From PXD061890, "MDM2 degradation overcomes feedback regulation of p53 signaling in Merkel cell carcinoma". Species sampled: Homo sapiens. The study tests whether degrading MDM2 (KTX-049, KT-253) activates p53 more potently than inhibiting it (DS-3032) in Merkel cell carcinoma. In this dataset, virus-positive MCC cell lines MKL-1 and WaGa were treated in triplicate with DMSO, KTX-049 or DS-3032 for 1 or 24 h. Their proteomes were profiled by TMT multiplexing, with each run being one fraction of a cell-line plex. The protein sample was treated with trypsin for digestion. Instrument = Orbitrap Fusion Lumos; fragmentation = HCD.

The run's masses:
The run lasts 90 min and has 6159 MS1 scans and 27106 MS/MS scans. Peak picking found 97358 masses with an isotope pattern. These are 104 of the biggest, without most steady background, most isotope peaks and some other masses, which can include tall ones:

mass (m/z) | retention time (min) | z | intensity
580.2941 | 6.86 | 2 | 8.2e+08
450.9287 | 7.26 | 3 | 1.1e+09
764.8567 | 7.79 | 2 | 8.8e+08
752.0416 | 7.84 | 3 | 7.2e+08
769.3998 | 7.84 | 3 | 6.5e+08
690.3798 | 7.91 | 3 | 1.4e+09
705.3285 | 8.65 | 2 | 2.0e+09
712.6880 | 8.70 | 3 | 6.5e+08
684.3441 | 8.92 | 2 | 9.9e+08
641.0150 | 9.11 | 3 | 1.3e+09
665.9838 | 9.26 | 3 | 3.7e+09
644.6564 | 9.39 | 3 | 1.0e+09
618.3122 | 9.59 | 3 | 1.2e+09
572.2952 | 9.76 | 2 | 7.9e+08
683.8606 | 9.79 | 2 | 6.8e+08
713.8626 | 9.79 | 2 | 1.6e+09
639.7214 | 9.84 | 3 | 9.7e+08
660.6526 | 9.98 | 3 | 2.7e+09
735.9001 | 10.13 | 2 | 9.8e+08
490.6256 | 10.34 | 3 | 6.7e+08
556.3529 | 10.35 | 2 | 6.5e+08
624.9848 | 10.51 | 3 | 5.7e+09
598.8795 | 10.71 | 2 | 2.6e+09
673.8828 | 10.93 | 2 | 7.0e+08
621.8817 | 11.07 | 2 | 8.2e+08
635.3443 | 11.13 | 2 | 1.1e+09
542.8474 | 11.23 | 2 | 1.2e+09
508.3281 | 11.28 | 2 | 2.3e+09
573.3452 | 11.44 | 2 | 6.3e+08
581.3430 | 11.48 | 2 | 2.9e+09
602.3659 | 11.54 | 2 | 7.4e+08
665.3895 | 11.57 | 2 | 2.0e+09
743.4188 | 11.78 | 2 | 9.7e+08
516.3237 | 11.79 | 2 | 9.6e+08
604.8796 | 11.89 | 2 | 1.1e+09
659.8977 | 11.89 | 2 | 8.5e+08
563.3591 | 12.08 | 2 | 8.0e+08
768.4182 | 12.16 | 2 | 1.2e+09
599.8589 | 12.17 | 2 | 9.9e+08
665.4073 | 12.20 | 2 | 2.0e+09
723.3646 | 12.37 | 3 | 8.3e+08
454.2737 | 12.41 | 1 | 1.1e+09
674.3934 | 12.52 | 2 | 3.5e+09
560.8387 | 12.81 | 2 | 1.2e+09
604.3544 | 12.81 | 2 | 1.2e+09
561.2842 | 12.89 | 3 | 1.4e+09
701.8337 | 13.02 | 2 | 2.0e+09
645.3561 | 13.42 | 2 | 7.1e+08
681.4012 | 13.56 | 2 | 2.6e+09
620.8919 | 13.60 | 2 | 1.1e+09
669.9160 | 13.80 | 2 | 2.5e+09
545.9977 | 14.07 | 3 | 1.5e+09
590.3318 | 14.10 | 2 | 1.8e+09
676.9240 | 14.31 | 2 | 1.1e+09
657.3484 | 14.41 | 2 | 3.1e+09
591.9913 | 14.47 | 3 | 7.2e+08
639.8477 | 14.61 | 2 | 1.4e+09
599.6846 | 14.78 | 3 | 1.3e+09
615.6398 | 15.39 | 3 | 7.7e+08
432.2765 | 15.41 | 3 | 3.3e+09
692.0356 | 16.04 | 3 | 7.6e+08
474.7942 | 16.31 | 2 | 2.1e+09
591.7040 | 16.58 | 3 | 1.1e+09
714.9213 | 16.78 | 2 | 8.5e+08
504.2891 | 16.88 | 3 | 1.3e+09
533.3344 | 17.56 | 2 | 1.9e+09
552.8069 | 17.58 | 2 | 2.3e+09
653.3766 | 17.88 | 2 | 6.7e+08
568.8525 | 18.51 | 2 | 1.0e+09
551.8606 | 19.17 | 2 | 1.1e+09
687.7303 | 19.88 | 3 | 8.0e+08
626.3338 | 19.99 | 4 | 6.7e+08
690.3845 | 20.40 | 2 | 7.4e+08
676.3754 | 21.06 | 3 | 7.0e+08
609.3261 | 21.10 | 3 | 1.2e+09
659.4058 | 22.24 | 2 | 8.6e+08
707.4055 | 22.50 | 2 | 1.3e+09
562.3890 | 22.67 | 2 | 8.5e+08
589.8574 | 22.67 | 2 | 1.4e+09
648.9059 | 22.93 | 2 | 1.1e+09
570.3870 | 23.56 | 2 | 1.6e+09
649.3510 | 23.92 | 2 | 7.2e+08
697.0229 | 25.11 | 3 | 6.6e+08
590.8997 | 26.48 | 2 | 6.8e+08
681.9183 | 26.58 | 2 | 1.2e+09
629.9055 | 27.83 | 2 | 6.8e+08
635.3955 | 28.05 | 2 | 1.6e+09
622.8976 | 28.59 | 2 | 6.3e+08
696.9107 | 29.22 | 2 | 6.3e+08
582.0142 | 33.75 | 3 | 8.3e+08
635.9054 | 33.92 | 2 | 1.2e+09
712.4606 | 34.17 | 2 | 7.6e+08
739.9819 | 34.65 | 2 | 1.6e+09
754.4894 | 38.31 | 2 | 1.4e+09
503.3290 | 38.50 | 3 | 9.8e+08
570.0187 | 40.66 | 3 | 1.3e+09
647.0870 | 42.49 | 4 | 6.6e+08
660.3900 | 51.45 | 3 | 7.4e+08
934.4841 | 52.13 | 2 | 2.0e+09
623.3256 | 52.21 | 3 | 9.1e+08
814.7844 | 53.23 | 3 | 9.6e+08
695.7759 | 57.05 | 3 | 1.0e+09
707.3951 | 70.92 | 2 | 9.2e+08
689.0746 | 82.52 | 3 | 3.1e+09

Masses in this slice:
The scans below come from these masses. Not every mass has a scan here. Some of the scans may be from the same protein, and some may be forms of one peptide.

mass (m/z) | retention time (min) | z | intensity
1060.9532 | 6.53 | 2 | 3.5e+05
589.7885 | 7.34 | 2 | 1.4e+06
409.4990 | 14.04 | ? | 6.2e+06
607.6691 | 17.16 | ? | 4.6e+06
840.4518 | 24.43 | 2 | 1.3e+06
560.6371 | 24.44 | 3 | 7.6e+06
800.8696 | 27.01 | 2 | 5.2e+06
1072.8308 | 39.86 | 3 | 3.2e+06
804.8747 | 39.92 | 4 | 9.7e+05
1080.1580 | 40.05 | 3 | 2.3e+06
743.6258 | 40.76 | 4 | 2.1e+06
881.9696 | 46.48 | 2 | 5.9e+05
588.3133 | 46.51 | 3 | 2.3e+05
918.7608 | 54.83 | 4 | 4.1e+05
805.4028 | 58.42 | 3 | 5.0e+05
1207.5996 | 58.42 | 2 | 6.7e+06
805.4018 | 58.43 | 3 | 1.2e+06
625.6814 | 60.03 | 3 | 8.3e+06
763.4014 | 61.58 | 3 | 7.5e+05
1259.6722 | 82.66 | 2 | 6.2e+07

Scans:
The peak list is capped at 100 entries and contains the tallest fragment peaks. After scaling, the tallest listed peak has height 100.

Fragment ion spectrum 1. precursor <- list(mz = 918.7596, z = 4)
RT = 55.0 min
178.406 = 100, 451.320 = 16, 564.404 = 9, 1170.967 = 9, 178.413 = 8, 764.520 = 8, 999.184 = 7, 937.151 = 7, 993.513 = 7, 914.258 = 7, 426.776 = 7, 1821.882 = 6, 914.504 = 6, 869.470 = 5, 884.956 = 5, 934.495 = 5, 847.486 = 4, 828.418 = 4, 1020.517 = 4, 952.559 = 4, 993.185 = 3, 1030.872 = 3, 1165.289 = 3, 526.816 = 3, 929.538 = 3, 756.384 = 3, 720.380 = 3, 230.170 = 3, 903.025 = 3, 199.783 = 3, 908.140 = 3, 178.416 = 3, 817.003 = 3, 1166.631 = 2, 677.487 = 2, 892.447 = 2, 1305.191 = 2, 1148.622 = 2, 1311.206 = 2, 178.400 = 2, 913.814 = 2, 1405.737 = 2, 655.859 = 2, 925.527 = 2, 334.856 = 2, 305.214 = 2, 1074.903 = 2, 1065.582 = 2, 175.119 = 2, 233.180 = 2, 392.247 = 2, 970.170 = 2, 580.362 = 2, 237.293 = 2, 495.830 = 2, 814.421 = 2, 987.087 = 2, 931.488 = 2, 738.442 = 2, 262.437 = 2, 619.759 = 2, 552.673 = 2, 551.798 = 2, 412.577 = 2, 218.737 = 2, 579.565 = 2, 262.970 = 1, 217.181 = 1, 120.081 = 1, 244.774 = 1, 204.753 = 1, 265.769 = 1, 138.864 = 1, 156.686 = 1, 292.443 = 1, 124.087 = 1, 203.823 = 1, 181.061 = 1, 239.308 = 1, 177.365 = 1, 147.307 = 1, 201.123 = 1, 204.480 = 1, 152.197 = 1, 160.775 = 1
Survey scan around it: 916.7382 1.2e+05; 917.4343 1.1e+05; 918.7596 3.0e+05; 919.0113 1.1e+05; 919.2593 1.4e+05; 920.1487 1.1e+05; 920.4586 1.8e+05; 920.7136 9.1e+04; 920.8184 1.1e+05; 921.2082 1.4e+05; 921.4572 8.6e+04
Annotated peaks: 451.320 -> y1; 564.404 -> y2; 764.520 -> y4; 999.184 -> b22+++; 937.151 -> b20+++; 914.258 -> prec-H2O++++; 426.776 -> b2++; 914.504 -> prec-NH3++++; 884.956 -> b10++; 934.495 -> b11++; 828.418 -> b9++; 1020.517 -> b13++; 952.559 -> y15++; 526.816 -> b4++; 720.380 -> b7++; 903.025 -> y14++; 908.140 -> b19+++; 817.003 -> y12++; 677.487 -> y3; 655.859 -> b6++; 305.214 -> whole tag; 970.170 -> b21+++
ID: (tmtpro)-K(tmtpro)DAEEEESELVGDRPTTLNSVSLLK(tmtpro) (confidence 99%)

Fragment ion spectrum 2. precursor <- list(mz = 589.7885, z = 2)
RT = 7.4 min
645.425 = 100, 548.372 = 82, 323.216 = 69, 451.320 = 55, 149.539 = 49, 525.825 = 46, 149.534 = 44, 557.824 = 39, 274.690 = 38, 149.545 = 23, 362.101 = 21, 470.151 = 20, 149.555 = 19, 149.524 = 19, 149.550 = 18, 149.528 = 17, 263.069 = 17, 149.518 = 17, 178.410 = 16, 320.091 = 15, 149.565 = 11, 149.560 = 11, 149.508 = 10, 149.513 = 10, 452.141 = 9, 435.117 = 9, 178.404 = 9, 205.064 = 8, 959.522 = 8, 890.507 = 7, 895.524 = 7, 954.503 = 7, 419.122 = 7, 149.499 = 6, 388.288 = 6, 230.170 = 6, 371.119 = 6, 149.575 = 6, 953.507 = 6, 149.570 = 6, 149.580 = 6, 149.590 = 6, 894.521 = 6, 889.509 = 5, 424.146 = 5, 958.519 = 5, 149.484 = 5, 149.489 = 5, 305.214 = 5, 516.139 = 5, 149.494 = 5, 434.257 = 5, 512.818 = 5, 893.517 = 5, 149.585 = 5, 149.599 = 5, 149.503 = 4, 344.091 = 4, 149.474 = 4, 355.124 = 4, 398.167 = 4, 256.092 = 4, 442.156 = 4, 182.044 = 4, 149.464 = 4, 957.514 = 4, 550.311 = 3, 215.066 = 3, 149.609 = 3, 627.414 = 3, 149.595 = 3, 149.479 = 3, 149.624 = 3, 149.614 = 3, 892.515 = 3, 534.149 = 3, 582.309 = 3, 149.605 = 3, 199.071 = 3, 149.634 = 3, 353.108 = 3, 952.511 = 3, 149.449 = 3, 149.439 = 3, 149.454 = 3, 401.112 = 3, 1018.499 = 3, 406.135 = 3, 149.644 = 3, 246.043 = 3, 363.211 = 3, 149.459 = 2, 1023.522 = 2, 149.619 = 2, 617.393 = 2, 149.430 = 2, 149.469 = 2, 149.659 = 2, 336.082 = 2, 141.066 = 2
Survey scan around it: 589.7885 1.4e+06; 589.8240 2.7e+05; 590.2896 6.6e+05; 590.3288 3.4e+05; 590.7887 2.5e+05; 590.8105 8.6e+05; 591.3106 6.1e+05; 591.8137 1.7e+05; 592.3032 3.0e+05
Annotated peaks: 645.425 -> y3; 548.372 -> y2; 451.320 -> y1; 362.101 -> b3; 470.151 -> b5-CH4SO; 320.091 -> int(DM(ox)G); 435.117 -> int(DM(ox)GD); 419.122 -> b4; 305.214 -> whole tag; 516.139 -> b5-H2O; 344.091 -> b3-H2O; 355.124 -> b4-CH4SO; 215.066 -> b2; 627.414 -> y3-H2O; 534.149 -> b5; 401.112 -> b4-H2O
ID: (ac)-GDM(ox)GDPPK(tmtpro) (confidence 99%)

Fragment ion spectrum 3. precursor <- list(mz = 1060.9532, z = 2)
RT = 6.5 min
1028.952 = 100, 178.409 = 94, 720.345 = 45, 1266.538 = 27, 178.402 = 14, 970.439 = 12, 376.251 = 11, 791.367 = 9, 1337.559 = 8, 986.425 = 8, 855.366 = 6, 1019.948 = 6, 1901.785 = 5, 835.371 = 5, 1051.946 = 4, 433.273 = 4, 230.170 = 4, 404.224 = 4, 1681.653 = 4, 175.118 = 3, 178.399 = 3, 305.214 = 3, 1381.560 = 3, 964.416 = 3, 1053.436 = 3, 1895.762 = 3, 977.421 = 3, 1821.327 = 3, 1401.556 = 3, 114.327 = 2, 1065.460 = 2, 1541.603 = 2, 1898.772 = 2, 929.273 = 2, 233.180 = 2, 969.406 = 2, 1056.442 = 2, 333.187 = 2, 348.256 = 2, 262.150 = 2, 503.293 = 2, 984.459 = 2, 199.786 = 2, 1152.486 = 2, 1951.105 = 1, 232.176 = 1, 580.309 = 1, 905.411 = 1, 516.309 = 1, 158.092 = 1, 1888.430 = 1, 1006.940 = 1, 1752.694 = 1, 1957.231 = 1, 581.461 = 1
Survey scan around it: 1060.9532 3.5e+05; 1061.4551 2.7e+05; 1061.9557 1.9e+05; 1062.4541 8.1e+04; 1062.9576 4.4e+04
Annotated peaks: 1028.952 -> prec-CH4SO++; 720.345 -> y7; 1266.538 -> y13; 376.251 -> b1; 791.367 -> b5-CH4SO; 1337.559 -> b11-CH4SO; 855.366 -> b5; 835.371 -> y8; 1051.946 -> prec-H2O++; 433.273 -> b2; 404.224 -> y4; 1681.653 -> y17-CH4SO; 175.118 -> y1; 305.214 -> whole tag; 1381.560 -> y14; 964.416 -> y9; 1401.556 -> b11; 1065.460 -> y10; 1541.603 -> y15; 969.406 -> b7; 1056.442 -> b8; 333.187 -> y3; 348.256 -> a1; 262.150 -> y2; 503.293 -> y5; 1152.486 -> y11; 580.309 -> b3; 905.411 -> b7-CH4SO; 516.309 -> b3-CH4SO; 158.092 -> y1-NH3
ID: (tmtpro)-AGM(ox)C(cam)DGGSTEDGC(cam)VAASR (confidence 99%)

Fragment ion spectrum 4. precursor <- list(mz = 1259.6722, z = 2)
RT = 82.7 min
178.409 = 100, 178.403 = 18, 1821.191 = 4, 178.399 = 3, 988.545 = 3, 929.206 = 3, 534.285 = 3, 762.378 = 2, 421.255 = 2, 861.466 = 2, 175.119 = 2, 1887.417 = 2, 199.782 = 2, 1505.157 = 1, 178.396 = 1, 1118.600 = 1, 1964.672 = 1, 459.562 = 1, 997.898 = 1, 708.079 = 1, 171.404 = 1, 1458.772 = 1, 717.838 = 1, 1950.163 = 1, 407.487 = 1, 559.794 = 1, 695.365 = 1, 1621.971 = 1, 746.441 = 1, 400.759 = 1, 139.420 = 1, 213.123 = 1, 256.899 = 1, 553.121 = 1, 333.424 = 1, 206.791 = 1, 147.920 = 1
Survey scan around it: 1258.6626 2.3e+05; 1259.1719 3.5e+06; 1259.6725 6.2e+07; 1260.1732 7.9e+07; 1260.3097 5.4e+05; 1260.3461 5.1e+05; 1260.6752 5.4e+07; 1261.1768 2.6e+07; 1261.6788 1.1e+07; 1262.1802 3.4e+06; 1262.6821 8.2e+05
Annotated peaks: 988.545 -> y8; 534.285 -> b2; 762.378 -> y6; 421.255 -> y3; 861.466 -> b5; 175.119 -> y1; 1118.600 -> b8; 746.441 -> b4
ID: (tmtpro)-NDVLDSLGISPDLLPEDFVR (confidence 90%)

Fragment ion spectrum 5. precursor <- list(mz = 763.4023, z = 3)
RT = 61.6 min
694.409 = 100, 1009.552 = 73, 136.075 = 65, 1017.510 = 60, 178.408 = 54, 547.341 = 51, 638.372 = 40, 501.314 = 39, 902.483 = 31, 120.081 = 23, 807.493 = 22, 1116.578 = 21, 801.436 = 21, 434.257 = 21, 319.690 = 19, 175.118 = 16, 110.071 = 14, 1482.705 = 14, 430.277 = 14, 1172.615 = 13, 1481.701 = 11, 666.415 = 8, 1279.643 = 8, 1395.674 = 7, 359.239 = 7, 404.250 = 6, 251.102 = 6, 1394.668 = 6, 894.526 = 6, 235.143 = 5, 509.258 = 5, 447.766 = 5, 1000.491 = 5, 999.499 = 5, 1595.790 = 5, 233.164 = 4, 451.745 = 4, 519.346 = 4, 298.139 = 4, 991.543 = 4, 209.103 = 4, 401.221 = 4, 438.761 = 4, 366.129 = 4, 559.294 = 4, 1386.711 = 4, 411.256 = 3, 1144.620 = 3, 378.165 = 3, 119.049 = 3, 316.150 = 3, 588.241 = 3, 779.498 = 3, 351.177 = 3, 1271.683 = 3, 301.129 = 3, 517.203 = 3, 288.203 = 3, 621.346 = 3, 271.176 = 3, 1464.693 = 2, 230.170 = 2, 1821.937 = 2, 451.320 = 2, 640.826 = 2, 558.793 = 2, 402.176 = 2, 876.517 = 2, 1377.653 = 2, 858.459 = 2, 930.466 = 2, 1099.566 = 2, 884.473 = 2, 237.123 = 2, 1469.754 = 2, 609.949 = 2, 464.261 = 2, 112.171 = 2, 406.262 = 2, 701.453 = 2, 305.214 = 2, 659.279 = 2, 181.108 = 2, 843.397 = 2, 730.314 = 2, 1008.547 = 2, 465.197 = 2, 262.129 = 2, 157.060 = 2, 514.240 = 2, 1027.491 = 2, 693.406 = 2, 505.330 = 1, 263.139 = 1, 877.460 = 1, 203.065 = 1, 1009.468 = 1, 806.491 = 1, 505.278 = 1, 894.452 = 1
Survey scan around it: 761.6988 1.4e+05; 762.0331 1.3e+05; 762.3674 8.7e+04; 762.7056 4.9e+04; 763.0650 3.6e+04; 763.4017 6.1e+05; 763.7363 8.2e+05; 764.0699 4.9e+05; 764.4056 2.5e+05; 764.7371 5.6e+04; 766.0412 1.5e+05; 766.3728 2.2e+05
Annotated peaks: 694.409 -> b3; 1009.552 -> b6; 136.075 -> immonium Y; 1017.510 -> y9; 547.341 -> b2; 638.372 -> y6; 501.314 -> y5; 902.483 -> y8; 120.081 -> immonium F; 807.493 -> b4; 1116.578 -> y10; 801.436 -> y7; 434.257 -> b1; 319.690 -> y6++; 175.118 -> y1; 110.071 -> immonium H; 1482.705 -> y13 13C; 430.277 -> y4; 1172.615 -> b7; 1481.701 -> y13; 666.415 -> a3; 1279.643 -> y11; 1395.674 -> y12 13C; 359.239 -> y3; 1394.668 -> y12; 894.526 -> b5; 235.143 -> int(YV-CO); 509.258 -> y9++; 1000.491 -> y9-NH3; 999.499 -> y9-H2O; 451.745 -> y8++; 519.346 -> a2; 298.139 -> int(ISD-H2O); 991.543 -> b6-H2O; 209.103 -> int(HA); 401.221 -> y7++; 366.129 -> int(SDY); 1386.711 -> b9; 1144.620 -> a7; 378.165 -> int(DYV); 316.150 -> int(ISD); 779.498 -> a4; 351.177 -> int(HAAA); 1271.683 -> b8; 301.129 -> int(YH); 517.203 -> int(DTYH); 288.203 -> y2; 621.346 -> y6-NH3; 271.176 -> y2-NH3; 558.793 -> y10++; 402.176 -> int(TYH); 876.517 -> b5-H2O; 1377.653 -> y12-NH3; 884.473 -> y8-H2O; 1469.754 -> b10-H2O; 406.262 -> a1; 305.214 -> whole tag; 181.108 -> int(HA-CO); 465.197 -> int(SDYV); 263.139 -> int(YV); 203.065 -> int(SD)
ID: (tmtpro)-ELFISDYVDTYHAAALR (confidence 99%)

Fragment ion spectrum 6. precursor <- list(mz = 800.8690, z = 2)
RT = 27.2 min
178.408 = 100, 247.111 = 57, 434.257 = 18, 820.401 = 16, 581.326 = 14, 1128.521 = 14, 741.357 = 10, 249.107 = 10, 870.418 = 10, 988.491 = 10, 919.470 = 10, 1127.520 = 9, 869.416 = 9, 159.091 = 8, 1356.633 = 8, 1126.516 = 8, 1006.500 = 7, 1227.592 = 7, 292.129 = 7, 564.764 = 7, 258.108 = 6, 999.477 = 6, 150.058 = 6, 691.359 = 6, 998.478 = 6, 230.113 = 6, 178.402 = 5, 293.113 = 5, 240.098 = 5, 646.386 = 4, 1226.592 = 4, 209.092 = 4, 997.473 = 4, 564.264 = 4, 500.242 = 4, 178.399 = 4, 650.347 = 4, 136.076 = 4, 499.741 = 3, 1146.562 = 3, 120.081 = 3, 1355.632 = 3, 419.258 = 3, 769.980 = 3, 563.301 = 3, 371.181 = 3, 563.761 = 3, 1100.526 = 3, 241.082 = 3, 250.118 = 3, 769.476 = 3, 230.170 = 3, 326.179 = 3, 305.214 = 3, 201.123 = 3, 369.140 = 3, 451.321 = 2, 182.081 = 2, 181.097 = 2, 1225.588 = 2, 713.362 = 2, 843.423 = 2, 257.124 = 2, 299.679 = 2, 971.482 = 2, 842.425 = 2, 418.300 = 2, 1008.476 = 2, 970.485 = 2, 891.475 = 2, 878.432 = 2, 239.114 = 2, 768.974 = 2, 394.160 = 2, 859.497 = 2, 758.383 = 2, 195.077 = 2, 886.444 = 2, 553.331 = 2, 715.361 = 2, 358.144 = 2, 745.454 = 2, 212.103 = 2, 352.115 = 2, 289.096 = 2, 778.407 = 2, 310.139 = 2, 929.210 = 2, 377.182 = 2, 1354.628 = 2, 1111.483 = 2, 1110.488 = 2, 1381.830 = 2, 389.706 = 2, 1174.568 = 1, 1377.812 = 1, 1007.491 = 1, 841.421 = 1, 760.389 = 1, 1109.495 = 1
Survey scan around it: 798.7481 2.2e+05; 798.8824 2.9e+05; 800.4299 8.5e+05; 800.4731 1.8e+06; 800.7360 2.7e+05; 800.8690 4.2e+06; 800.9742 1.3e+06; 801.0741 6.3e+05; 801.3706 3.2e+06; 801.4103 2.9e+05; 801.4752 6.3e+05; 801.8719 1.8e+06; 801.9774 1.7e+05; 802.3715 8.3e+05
Annotated peaks: 247.111 -> y2; 434.257 -> b1; 581.326 -> b2; 741.357 -> b3; 870.418 -> b4 13C; 1127.520 -> b6 13C; 869.416 -> b4; 1126.516 -> b6; 150.058 -> y1; 997.473 -> b5; 120.081 -> immonium F; 305.214 -> whole tag; 1225.588 -> b7; 713.362 -> a3; 553.331 -> a2; 358.144 -> y3-H2O; 1354.628 -> b8; 841.421 -> a4; 1109.495 -> b6-NH3
ID: (tmtpro)-EFC(cam)QQEVEPM (confidence 99%)

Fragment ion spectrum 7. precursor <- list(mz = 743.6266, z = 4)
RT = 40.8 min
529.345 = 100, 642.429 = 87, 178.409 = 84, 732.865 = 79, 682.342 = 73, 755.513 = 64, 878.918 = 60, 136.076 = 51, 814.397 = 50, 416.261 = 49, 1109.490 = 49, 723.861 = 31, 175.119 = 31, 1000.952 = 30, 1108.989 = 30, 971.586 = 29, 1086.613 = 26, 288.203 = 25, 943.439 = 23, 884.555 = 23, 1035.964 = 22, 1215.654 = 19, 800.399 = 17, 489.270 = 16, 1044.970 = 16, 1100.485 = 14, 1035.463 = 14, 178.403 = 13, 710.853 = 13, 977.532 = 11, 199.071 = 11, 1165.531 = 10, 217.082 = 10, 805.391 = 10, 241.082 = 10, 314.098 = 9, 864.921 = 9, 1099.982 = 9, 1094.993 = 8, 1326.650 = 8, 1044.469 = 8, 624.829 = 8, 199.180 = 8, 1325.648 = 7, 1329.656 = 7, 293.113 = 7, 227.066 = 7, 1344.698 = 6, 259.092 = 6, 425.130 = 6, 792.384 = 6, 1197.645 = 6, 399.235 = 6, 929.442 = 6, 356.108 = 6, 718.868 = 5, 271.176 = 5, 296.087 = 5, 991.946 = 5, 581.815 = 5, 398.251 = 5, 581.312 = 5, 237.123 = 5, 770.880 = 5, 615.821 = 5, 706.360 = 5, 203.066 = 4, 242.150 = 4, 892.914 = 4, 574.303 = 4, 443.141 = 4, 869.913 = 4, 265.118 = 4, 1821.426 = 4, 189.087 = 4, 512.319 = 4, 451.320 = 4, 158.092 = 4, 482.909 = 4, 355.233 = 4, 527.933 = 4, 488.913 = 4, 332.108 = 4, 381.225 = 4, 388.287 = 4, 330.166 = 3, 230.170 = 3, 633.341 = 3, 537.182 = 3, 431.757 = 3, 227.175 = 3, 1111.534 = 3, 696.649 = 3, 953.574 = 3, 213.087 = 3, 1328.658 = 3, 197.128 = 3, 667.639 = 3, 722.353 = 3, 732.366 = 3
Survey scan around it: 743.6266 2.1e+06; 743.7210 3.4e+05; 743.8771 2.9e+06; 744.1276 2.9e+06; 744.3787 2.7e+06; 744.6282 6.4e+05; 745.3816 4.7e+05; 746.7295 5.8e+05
Annotated peaks: 529.345 -> y4; 642.429 -> y5; 732.865 -> b11++; 682.342 -> b10++; 755.513 -> y6; 878.918 -> b13++; 136.076 -> immonium Y; 814.397 -> b12++; 416.261 -> y3; 1109.490 -> b17++ 13C; 723.861 -> b11-H2O++; 175.119 -> y1; 1000.952 -> b15++; 1108.989 -> b17++; 971.586 -> y8; 1086.613 -> y9; 288.203 -> y2; 943.439 -> b14++; 884.555 -> y7; 1035.964 -> b16-NH3++; 1215.654 -> y10; 489.270 -> b6++; 1044.970 -> b16++ 13C; 1100.485 -> b17-NH3++; 1035.463 -> b16-H2O++; 977.532 -> b6; 199.071 -> b2-H2O; 1165.531 -> b18++; 217.082 -> b2; 805.391 -> b12-H2O++; 241.082 -> int(EE-H2O); 314.098 -> int(EDS-H2O); 1099.982 -> b17-H2O++; 1044.469 -> b16++; 624.829 -> b9++; 199.180 -> int(LL-CO); 293.113 -> int(YE); 1344.698 -> y11; 259.092 -> int(EE); 1197.645 -> y10-H2O; 399.235 -> y3-NH3; 271.176 -> y2-NH3; 991.946 -> b15-H2O++; 581.815 -> b8++ 13C; 398.251 -> y3-H2O; 581.312 -> b8++; 237.123 -> int(TY-CO); 615.821 -> b9-H2O++; 203.066 -> int(SD); 242.150 -> int(LQ); 869.913 -> b13-H2O++; 265.118 -> int(TY); 189.087 -> a2; 512.319 -> y4-NH3; 158.092 -> y1-NH3; 355.233 -> int(LLQ); 488.913 -> b11+++; 332.108 -> int(EDS); 330.166 -> int(SEL); 537.182 -> int(YEED); 431.757 -> b5++; 227.175 -> int(LL); 696.649 -> b16+++; 953.574 -> y8-H2O; 213.087 -> int(DP); 667.639 -> b15+++
ID: TDK(tmtpro)GRDPSSDTYEEDSELLLQIR (confidence 99%)

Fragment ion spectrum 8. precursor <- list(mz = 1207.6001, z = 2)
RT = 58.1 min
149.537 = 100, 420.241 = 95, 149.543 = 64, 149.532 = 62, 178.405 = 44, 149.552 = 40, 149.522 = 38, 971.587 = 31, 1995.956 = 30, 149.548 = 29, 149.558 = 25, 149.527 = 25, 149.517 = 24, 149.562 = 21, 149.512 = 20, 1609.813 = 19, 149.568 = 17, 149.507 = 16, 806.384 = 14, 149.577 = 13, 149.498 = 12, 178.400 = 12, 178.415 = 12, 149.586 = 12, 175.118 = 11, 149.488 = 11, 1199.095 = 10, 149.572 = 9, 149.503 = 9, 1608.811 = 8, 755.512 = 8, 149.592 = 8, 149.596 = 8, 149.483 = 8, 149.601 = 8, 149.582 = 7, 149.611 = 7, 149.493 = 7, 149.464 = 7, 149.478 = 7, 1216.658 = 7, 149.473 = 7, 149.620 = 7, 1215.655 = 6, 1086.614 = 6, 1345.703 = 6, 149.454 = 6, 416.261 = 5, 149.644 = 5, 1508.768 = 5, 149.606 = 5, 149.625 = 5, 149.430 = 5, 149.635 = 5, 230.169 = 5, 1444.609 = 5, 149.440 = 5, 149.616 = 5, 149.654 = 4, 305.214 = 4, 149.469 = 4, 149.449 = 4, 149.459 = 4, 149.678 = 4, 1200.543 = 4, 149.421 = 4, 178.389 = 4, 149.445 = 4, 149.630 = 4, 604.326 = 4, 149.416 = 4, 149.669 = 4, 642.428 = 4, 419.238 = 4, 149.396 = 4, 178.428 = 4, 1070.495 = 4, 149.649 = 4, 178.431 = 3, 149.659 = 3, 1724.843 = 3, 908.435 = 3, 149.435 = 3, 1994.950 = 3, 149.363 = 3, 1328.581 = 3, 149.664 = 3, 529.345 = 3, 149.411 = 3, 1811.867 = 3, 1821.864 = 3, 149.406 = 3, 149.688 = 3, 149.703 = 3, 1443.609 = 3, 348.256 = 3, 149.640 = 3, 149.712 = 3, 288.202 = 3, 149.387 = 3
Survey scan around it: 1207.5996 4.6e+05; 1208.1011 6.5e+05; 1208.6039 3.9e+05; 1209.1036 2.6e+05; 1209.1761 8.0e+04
Compared with scan 7, the neutral mass is about 557.29 Da lighter. Recurring here: scan 7's y2, y3, y4, y5, y6, y8, y9 and y10. Moved by the same mass: that scan's b6 to 420.241 (b1 here).
Annotated peaks: 420.241 -> b1; 971.587 -> y8; 806.384 -> b5; 175.118 -> y1; 1608.811 -> y13; 755.512 -> y6; 1216.658 -> y10 13C; 1215.655 -> y10; 1086.614 -> y9; 416.261 -> y3; 1444.609 -> b10 13C; 305.214 -> whole tag; 604.326 -> b3; 642.428 -> y5; 1070.495 -> b7; 1994.950 -> y17; 1328.581 -> b9; 529.345 -> y4; 1443.609 -> b10; 288.202 -> y2
ID: (tmtpro)-DPSSDTYEEDSELLLQIR (confidence 99%)

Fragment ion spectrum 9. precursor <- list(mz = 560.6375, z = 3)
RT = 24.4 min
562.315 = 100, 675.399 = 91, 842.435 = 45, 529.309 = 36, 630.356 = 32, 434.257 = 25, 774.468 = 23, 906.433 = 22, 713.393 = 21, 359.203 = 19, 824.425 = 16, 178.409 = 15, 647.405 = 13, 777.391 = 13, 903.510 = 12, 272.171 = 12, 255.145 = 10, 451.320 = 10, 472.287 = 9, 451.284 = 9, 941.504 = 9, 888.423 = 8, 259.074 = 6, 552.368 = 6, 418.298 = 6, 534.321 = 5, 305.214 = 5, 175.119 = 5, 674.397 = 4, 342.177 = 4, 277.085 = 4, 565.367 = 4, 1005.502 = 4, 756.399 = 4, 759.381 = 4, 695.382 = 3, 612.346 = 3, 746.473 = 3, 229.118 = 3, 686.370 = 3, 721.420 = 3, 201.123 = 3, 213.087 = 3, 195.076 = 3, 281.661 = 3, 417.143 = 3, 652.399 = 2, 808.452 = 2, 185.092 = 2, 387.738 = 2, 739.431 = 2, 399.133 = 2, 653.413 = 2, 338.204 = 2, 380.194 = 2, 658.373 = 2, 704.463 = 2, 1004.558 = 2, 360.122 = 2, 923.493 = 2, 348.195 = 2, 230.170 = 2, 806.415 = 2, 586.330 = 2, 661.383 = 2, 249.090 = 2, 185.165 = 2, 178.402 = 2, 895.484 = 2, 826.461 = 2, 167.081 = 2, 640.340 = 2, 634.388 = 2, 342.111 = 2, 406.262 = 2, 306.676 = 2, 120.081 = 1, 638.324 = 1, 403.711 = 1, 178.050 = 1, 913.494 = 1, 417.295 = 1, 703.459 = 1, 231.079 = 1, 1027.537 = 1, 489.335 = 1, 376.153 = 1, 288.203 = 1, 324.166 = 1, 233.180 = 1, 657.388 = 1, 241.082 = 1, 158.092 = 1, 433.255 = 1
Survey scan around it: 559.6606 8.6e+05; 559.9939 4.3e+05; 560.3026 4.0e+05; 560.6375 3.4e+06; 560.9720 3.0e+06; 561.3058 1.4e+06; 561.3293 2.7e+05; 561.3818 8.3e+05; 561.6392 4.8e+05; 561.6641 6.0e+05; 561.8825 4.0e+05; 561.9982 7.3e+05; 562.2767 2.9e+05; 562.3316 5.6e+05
Annotated peaks: 562.315 -> b2; 675.399 -> b3; 842.435 -> y8-CH4SO; 529.309 -> y5; 630.356 -> y6; 434.257 -> b1; 774.468 -> b4; 906.433 -> y8; 713.393 -> y7-CH4SO; 359.203 -> y3; 647.405 -> a3; 777.391 -> y7; 903.510 -> b5; 272.171 -> y2; 255.145 -> y2-NH3; 472.287 -> y4; 941.504 -> y9-CH4SO; 888.423 -> y8-H2O; 259.074 -> int(EM(ox)-H2O); 534.321 -> a2; 305.214 -> whole tag; 175.119 -> y1; 342.177 -> y3-NH3; 277.085 -> int(EM(ox)); 1005.502 -> y9; 759.381 -> y7-H2O; 612.346 -> y6-H2O; 746.473 -> a4; 229.118 -> int(VE); 201.123 -> int(LS); 185.092 -> int(SP); 380.194 -> y7-H2O++; 658.373 -> b3-NH3; 249.090 -> int(M(ox)T); 167.081 -> int(SP-H2O); 406.262 -> a1; 306.676 -> y6-H2O++; 231.079 -> int(M(ox)T-H2O); 376.153 -> int(VEM(ox)); 657.388 -> b3-H2O; 158.092 -> y1-NH3
ID: (tmtpro)-EQLVEM(ox)TGLSPR (confidence 99%)

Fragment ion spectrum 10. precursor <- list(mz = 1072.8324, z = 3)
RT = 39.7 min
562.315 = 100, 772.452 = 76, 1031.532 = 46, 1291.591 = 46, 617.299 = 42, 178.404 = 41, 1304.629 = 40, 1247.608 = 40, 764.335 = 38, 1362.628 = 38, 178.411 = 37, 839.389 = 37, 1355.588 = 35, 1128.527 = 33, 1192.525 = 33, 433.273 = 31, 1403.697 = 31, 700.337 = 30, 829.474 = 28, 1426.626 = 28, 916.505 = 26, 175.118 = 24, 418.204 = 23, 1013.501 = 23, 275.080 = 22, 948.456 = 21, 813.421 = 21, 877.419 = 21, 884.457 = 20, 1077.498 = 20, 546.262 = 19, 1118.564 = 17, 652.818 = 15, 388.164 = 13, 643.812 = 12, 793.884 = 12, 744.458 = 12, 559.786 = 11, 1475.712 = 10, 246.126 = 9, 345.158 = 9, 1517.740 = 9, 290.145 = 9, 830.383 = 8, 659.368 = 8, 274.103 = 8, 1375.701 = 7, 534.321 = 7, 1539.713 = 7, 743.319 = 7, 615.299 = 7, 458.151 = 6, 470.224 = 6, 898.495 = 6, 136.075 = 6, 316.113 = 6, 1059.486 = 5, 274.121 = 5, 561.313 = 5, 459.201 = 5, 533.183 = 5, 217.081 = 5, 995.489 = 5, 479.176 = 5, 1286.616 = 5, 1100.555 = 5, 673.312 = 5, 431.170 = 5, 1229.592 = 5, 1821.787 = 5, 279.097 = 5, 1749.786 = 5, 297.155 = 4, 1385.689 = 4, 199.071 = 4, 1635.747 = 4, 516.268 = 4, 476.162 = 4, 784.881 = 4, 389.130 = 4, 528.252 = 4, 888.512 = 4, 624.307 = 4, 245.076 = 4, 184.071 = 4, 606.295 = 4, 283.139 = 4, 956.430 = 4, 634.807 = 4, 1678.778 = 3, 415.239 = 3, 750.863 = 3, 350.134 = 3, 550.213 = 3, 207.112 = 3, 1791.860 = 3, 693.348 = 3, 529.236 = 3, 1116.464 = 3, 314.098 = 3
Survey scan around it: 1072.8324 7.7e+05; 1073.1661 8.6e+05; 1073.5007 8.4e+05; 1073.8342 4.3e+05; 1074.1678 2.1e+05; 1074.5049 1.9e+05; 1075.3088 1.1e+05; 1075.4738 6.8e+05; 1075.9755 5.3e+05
Annotated peaks: 562.315 -> b2; 772.452 -> b4; 1031.532 -> b7; 1291.591 -> y11-CH4SO; 617.299 -> y5; 1304.629 -> b10; 1247.608 -> b9; 764.335 -> y6; 1362.628 -> y12-CH4SO; 1355.588 -> y11; 1128.527 -> y10-CH4SO; 1192.525 -> y10; 433.273 -> b1; 1403.697 -> b11; 700.337 -> y6-CH4SO; 829.474 -> b5; 1426.626 -> y12; 916.505 -> b6; 175.118 -> y1; 418.204 -> y3; 1013.501 -> y9-CH4SO; 275.080 -> int(NC(cam)); 948.456 -> y8; 813.421 -> y7-CH4SO; 877.419 -> y7; 884.457 -> y8-CH4SO; 1077.498 -> y9; 546.262 -> y4; 1118.564 -> b8; 388.164 -> int(NC(cam)L); 744.458 -> a4; 1475.712 -> y13-CH4SO; 246.126 -> int(C(cam)L-CO); 345.158 -> int(C(cam)LA); 1517.740 -> b12; 290.145 -> y2; 659.368 -> b3; 274.103 -> int(SEG); 1375.701 -> a11; 534.321 -> a2; 1539.713 -> y13; 470.224 -> int(PLGSD); 898.495 -> b6-H2O; 136.075 -> immonium Y; 316.113 -> int(DEA); 1059.486 -> y9-H2O; 274.121 -> int(C(cam)L); 459.201 -> int(NC(cam)LA); 217.081 -> int(SE); 479.176 -> int(AYDE); 1286.616 -> b10-H2O; 1100.555 -> b8-H2O; 431.170 -> int(GVNC(cam)); 1229.592 -> b9-H2O; 279.097 -> int(YD); 1749.786 -> y15-CH4SO; 1385.689 -> b11-H2O; 199.071 -> int(SE-H2O); 1635.747 -> y14-CH4SO; 389.130 -> int(DSEG); 528.252 -> y4-H2O; 888.512 -> a6; 245.076 -> int(DE); 350.134 -> int(AYD); 529.236 -> y4-NH3
ID: (tmtpro)-QEPLGSDSEGVNC(cam)LAYDEAIM(ox)AQQDR (confidence 99%)

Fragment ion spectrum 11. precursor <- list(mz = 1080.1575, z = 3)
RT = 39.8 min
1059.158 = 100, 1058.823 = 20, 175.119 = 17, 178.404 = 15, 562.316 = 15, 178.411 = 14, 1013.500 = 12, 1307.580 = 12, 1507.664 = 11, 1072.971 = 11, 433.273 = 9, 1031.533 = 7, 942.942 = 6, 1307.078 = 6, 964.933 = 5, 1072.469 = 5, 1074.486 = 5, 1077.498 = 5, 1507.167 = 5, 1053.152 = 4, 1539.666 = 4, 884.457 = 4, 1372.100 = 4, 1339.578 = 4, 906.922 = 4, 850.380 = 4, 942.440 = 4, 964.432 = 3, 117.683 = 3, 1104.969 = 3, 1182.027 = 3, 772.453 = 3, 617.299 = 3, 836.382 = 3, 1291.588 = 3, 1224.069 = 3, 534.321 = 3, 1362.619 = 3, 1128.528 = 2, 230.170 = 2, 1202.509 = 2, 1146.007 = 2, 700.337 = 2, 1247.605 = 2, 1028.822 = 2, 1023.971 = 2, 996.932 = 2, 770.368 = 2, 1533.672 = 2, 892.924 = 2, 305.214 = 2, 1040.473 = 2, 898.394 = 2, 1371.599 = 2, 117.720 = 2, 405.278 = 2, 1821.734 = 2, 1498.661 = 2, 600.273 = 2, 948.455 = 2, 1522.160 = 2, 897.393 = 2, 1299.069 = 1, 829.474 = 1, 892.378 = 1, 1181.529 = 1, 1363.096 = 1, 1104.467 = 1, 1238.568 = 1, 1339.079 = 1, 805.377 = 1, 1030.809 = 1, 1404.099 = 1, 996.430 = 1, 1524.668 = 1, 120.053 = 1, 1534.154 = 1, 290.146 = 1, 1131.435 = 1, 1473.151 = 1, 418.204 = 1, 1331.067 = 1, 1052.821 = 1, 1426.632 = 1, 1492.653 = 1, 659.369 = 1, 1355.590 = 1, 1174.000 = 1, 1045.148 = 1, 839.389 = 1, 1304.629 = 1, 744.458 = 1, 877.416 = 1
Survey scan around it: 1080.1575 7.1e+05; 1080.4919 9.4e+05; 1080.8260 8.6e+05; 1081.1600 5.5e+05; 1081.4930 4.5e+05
Annotated peaks: no ion series assigned
ID: not identified

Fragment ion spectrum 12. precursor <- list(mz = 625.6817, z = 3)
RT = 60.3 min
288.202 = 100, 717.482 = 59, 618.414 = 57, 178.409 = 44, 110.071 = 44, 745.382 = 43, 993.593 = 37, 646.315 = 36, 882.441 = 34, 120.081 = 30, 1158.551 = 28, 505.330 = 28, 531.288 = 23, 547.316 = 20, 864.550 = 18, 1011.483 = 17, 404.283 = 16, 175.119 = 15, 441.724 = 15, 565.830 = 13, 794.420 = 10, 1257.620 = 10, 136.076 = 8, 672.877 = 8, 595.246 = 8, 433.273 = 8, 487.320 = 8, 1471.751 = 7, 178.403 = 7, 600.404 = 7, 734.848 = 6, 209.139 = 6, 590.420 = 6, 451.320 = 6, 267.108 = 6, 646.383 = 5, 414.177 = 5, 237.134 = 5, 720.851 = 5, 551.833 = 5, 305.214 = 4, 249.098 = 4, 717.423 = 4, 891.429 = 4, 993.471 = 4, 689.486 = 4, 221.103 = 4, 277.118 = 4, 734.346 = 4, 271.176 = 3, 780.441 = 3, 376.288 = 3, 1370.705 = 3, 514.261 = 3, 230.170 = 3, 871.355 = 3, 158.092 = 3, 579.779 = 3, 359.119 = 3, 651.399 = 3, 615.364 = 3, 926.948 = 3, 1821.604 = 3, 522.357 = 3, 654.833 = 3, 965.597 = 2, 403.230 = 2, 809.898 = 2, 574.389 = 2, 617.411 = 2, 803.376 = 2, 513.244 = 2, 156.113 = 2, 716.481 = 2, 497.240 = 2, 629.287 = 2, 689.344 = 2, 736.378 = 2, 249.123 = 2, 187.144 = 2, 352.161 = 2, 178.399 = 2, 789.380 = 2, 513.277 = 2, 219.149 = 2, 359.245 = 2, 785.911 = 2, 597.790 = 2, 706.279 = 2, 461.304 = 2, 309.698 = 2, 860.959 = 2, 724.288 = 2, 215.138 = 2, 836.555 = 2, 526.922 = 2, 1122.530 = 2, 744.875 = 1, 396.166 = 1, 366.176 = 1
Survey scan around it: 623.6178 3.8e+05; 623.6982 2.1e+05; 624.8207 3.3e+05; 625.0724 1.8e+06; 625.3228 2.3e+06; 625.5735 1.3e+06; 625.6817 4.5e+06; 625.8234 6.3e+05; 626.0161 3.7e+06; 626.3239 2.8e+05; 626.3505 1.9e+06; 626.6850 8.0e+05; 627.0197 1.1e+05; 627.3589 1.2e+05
Annotated peaks: 288.202 -> y2; 717.482 -> b4; 618.414 -> b3; 110.071 -> immonium H; 745.382 -> y6; 993.593 -> b6; 646.315 -> y5; 882.441 -> y7; 120.081 -> immonium F; 1158.551 -> y9; 505.330 -> b2; 531.288 -> y4; 864.550 -> b5; 1011.483 -> y8; 404.283 -> b1; 175.119 -> y1; 441.724 -> y7++; 565.830 -> b7++; 794.420 -> b11++; 1257.620 -> y10; 672.877 -> b9++; 487.320 -> b2-H2O; 1471.751 -> y12; 600.404 -> b3-H2O; 209.139 -> int(HV-CO); 590.420 -> a3; 267.108 -> int(EH); 414.177 -> int(FEH); 237.134 -> int(HV); 305.214 -> whole tag; 249.098 -> int(EH-H2O); 993.471 -> y8-H2O; 689.486 -> a4; 277.118 -> int(FE); 271.176 -> y2-NH3; 376.288 -> a1; 1370.705 -> y11; 514.261 -> y4-NH3; 158.092 -> y1-NH3; 579.779 -> y9++; 359.119 -> int(DQD); 615.364 -> b8++; 965.597 -> a6; 403.230 -> y3; 513.244 -> int(VFEH); 497.240 -> y8-H2O++; 629.287 -> y5-NH3; 736.378 -> y12++; 249.123 -> int(FE-CO); 187.144 -> int(TL-CO); 352.161 -> int(HVD); 513.277 -> y4-H2O; 785.911 -> b11-NH3++; 215.138 -> int(TL); 836.555 -> a5; 396.166 -> int(FEH-H2O); 366.176 -> int(EHV)
ID: (tmtpro)-VTLVFEHVDQDLR (confidence 99%)

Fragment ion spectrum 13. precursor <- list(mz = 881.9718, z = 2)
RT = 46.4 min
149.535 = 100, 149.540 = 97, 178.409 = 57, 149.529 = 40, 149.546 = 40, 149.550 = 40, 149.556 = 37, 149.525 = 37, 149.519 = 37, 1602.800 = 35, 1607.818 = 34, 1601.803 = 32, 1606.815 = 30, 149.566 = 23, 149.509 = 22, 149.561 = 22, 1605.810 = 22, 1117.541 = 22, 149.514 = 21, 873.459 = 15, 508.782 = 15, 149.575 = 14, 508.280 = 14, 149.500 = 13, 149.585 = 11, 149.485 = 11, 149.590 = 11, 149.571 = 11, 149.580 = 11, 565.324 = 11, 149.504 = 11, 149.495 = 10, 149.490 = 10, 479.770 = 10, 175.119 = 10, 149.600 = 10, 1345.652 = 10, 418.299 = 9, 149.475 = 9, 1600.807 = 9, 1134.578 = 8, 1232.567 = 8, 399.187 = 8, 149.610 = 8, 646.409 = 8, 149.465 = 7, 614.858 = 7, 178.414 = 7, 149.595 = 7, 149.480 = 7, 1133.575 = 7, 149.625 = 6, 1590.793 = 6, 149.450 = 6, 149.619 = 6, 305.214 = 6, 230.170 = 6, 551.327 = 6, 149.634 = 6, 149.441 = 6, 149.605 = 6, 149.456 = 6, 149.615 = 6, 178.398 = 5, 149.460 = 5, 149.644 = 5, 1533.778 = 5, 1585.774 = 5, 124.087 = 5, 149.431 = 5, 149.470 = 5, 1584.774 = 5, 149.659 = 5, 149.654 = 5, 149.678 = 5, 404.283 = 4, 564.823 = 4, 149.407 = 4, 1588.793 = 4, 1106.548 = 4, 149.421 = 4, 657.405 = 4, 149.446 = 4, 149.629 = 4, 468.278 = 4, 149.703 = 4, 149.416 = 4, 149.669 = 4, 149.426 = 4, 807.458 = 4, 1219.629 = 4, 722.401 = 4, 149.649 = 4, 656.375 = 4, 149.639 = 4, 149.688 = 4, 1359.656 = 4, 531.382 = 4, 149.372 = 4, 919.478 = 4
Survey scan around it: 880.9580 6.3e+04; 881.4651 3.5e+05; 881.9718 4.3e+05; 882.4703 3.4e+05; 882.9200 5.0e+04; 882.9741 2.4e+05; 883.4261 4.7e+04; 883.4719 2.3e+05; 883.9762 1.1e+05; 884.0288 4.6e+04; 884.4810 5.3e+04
Annotated peaks: 1117.541 -> y9; 873.459 -> prec-NH3++; 175.119 -> y1; 1345.652 -> y11; 418.299 -> b1; 1232.567 -> y10; 646.409 -> b3; 305.214 -> whole tag; 1106.548 -> b7; 657.405 -> y5; 1219.629 -> b8; 531.382 -> b2
ID: (tmtpro)-LLDC(cam)GNELLQQR (confidence 90%)

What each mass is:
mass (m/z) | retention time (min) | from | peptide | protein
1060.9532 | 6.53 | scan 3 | (tmtpro)-AGM(ox)C(cam)DGGSTEDGC(cam)VAASR | RERE
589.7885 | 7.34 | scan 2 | (ac)-GDM(ox)GDPPK(tmtpro) | ISL1
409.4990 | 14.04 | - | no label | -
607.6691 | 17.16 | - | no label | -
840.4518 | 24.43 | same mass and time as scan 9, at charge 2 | (tmtpro)-EQLVEM(ox)TGLSPR | ISL1 (or a close relative)
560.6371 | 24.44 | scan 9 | (tmtpro)-EQLVEM(ox)TGLSPR | ISL1 (or a close relative)
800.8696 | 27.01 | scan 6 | (tmtpro)-EFC(cam)QQEVEPM | OTUB1
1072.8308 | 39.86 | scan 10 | (tmtpro)-QEPLGSDSEGVNC(cam)LAYDEAIM(ox)AQQDR | OTUB1
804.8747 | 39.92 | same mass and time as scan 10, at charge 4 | (tmtpro)-QEPLGSDSEGVNC(cam)LAYDEAIM(ox)AQQDR | OTUB1
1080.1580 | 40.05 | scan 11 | no label | -
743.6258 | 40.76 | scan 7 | TDK(tmtpro)GRDPSSDTYEEDSELLLQIR | SAE1
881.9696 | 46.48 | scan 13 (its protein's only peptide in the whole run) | (tmtpro)-LLDC(cam)GNELLQQR | BLM (rests on one peptide)
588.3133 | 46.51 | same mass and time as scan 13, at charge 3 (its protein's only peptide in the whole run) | (tmtpro)-LLDC(cam)GNELLQQR | BLM (rests on one peptide)
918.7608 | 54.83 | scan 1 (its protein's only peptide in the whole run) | (tmtpro)-K(tmtpro)DAEEEESELVGDRPTTLNSVSLLK(tmtpro) | YLPM1 (rests on one peptide)
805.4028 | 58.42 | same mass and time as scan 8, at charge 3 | (tmtpro)-DPSSDTYEEDSELLLQIR | SAE1
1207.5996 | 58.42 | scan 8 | (tmtpro)-DPSSDTYEEDSELLLQIR | SAE1
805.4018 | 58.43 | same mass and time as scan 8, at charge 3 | (tmtpro)-DPSSDTYEEDSELLLQIR | SAE1
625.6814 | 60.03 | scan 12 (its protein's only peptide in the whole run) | (tmtpro)-VTLVFEHVDQDLR | CDK4 (rests on one peptide)
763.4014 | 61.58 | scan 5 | (tmtpro)-ELFISDYVDTYHAAALR | RERE
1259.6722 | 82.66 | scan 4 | (tmtpro)-NDVLDSLGISPDLLPEDFVR | SAE1

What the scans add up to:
- Scans 2 and 9: 2 peptides of Insulin gene enhancer protein ISL-1 (ISL1, P61371). These scans cover residues 2-9 and 212-223 of its 349 residues. 1 of the peptides could also come from a close relative.
- Scans 3 and 5: 2 peptides of Arginine-glutamic acid dipeptide repeats protein (RERE, Q9P2R6). These scans cover residues 226-242 and 341-358 of its 1566 residues.
- Scans 4, 7 and 8: 3 peptides of SUMO-activating enzyme subunit 1 (SAE1, Q9UBE0). These scans cover residues 251-293 of its 346 residues.
- Scans 6 and 10: 2 peptides of Ubiquitin thioesterase OTUB1 (OTUB1, Q96FW1). These scans cover residues 11-36 and 202-211 of its 271 residues.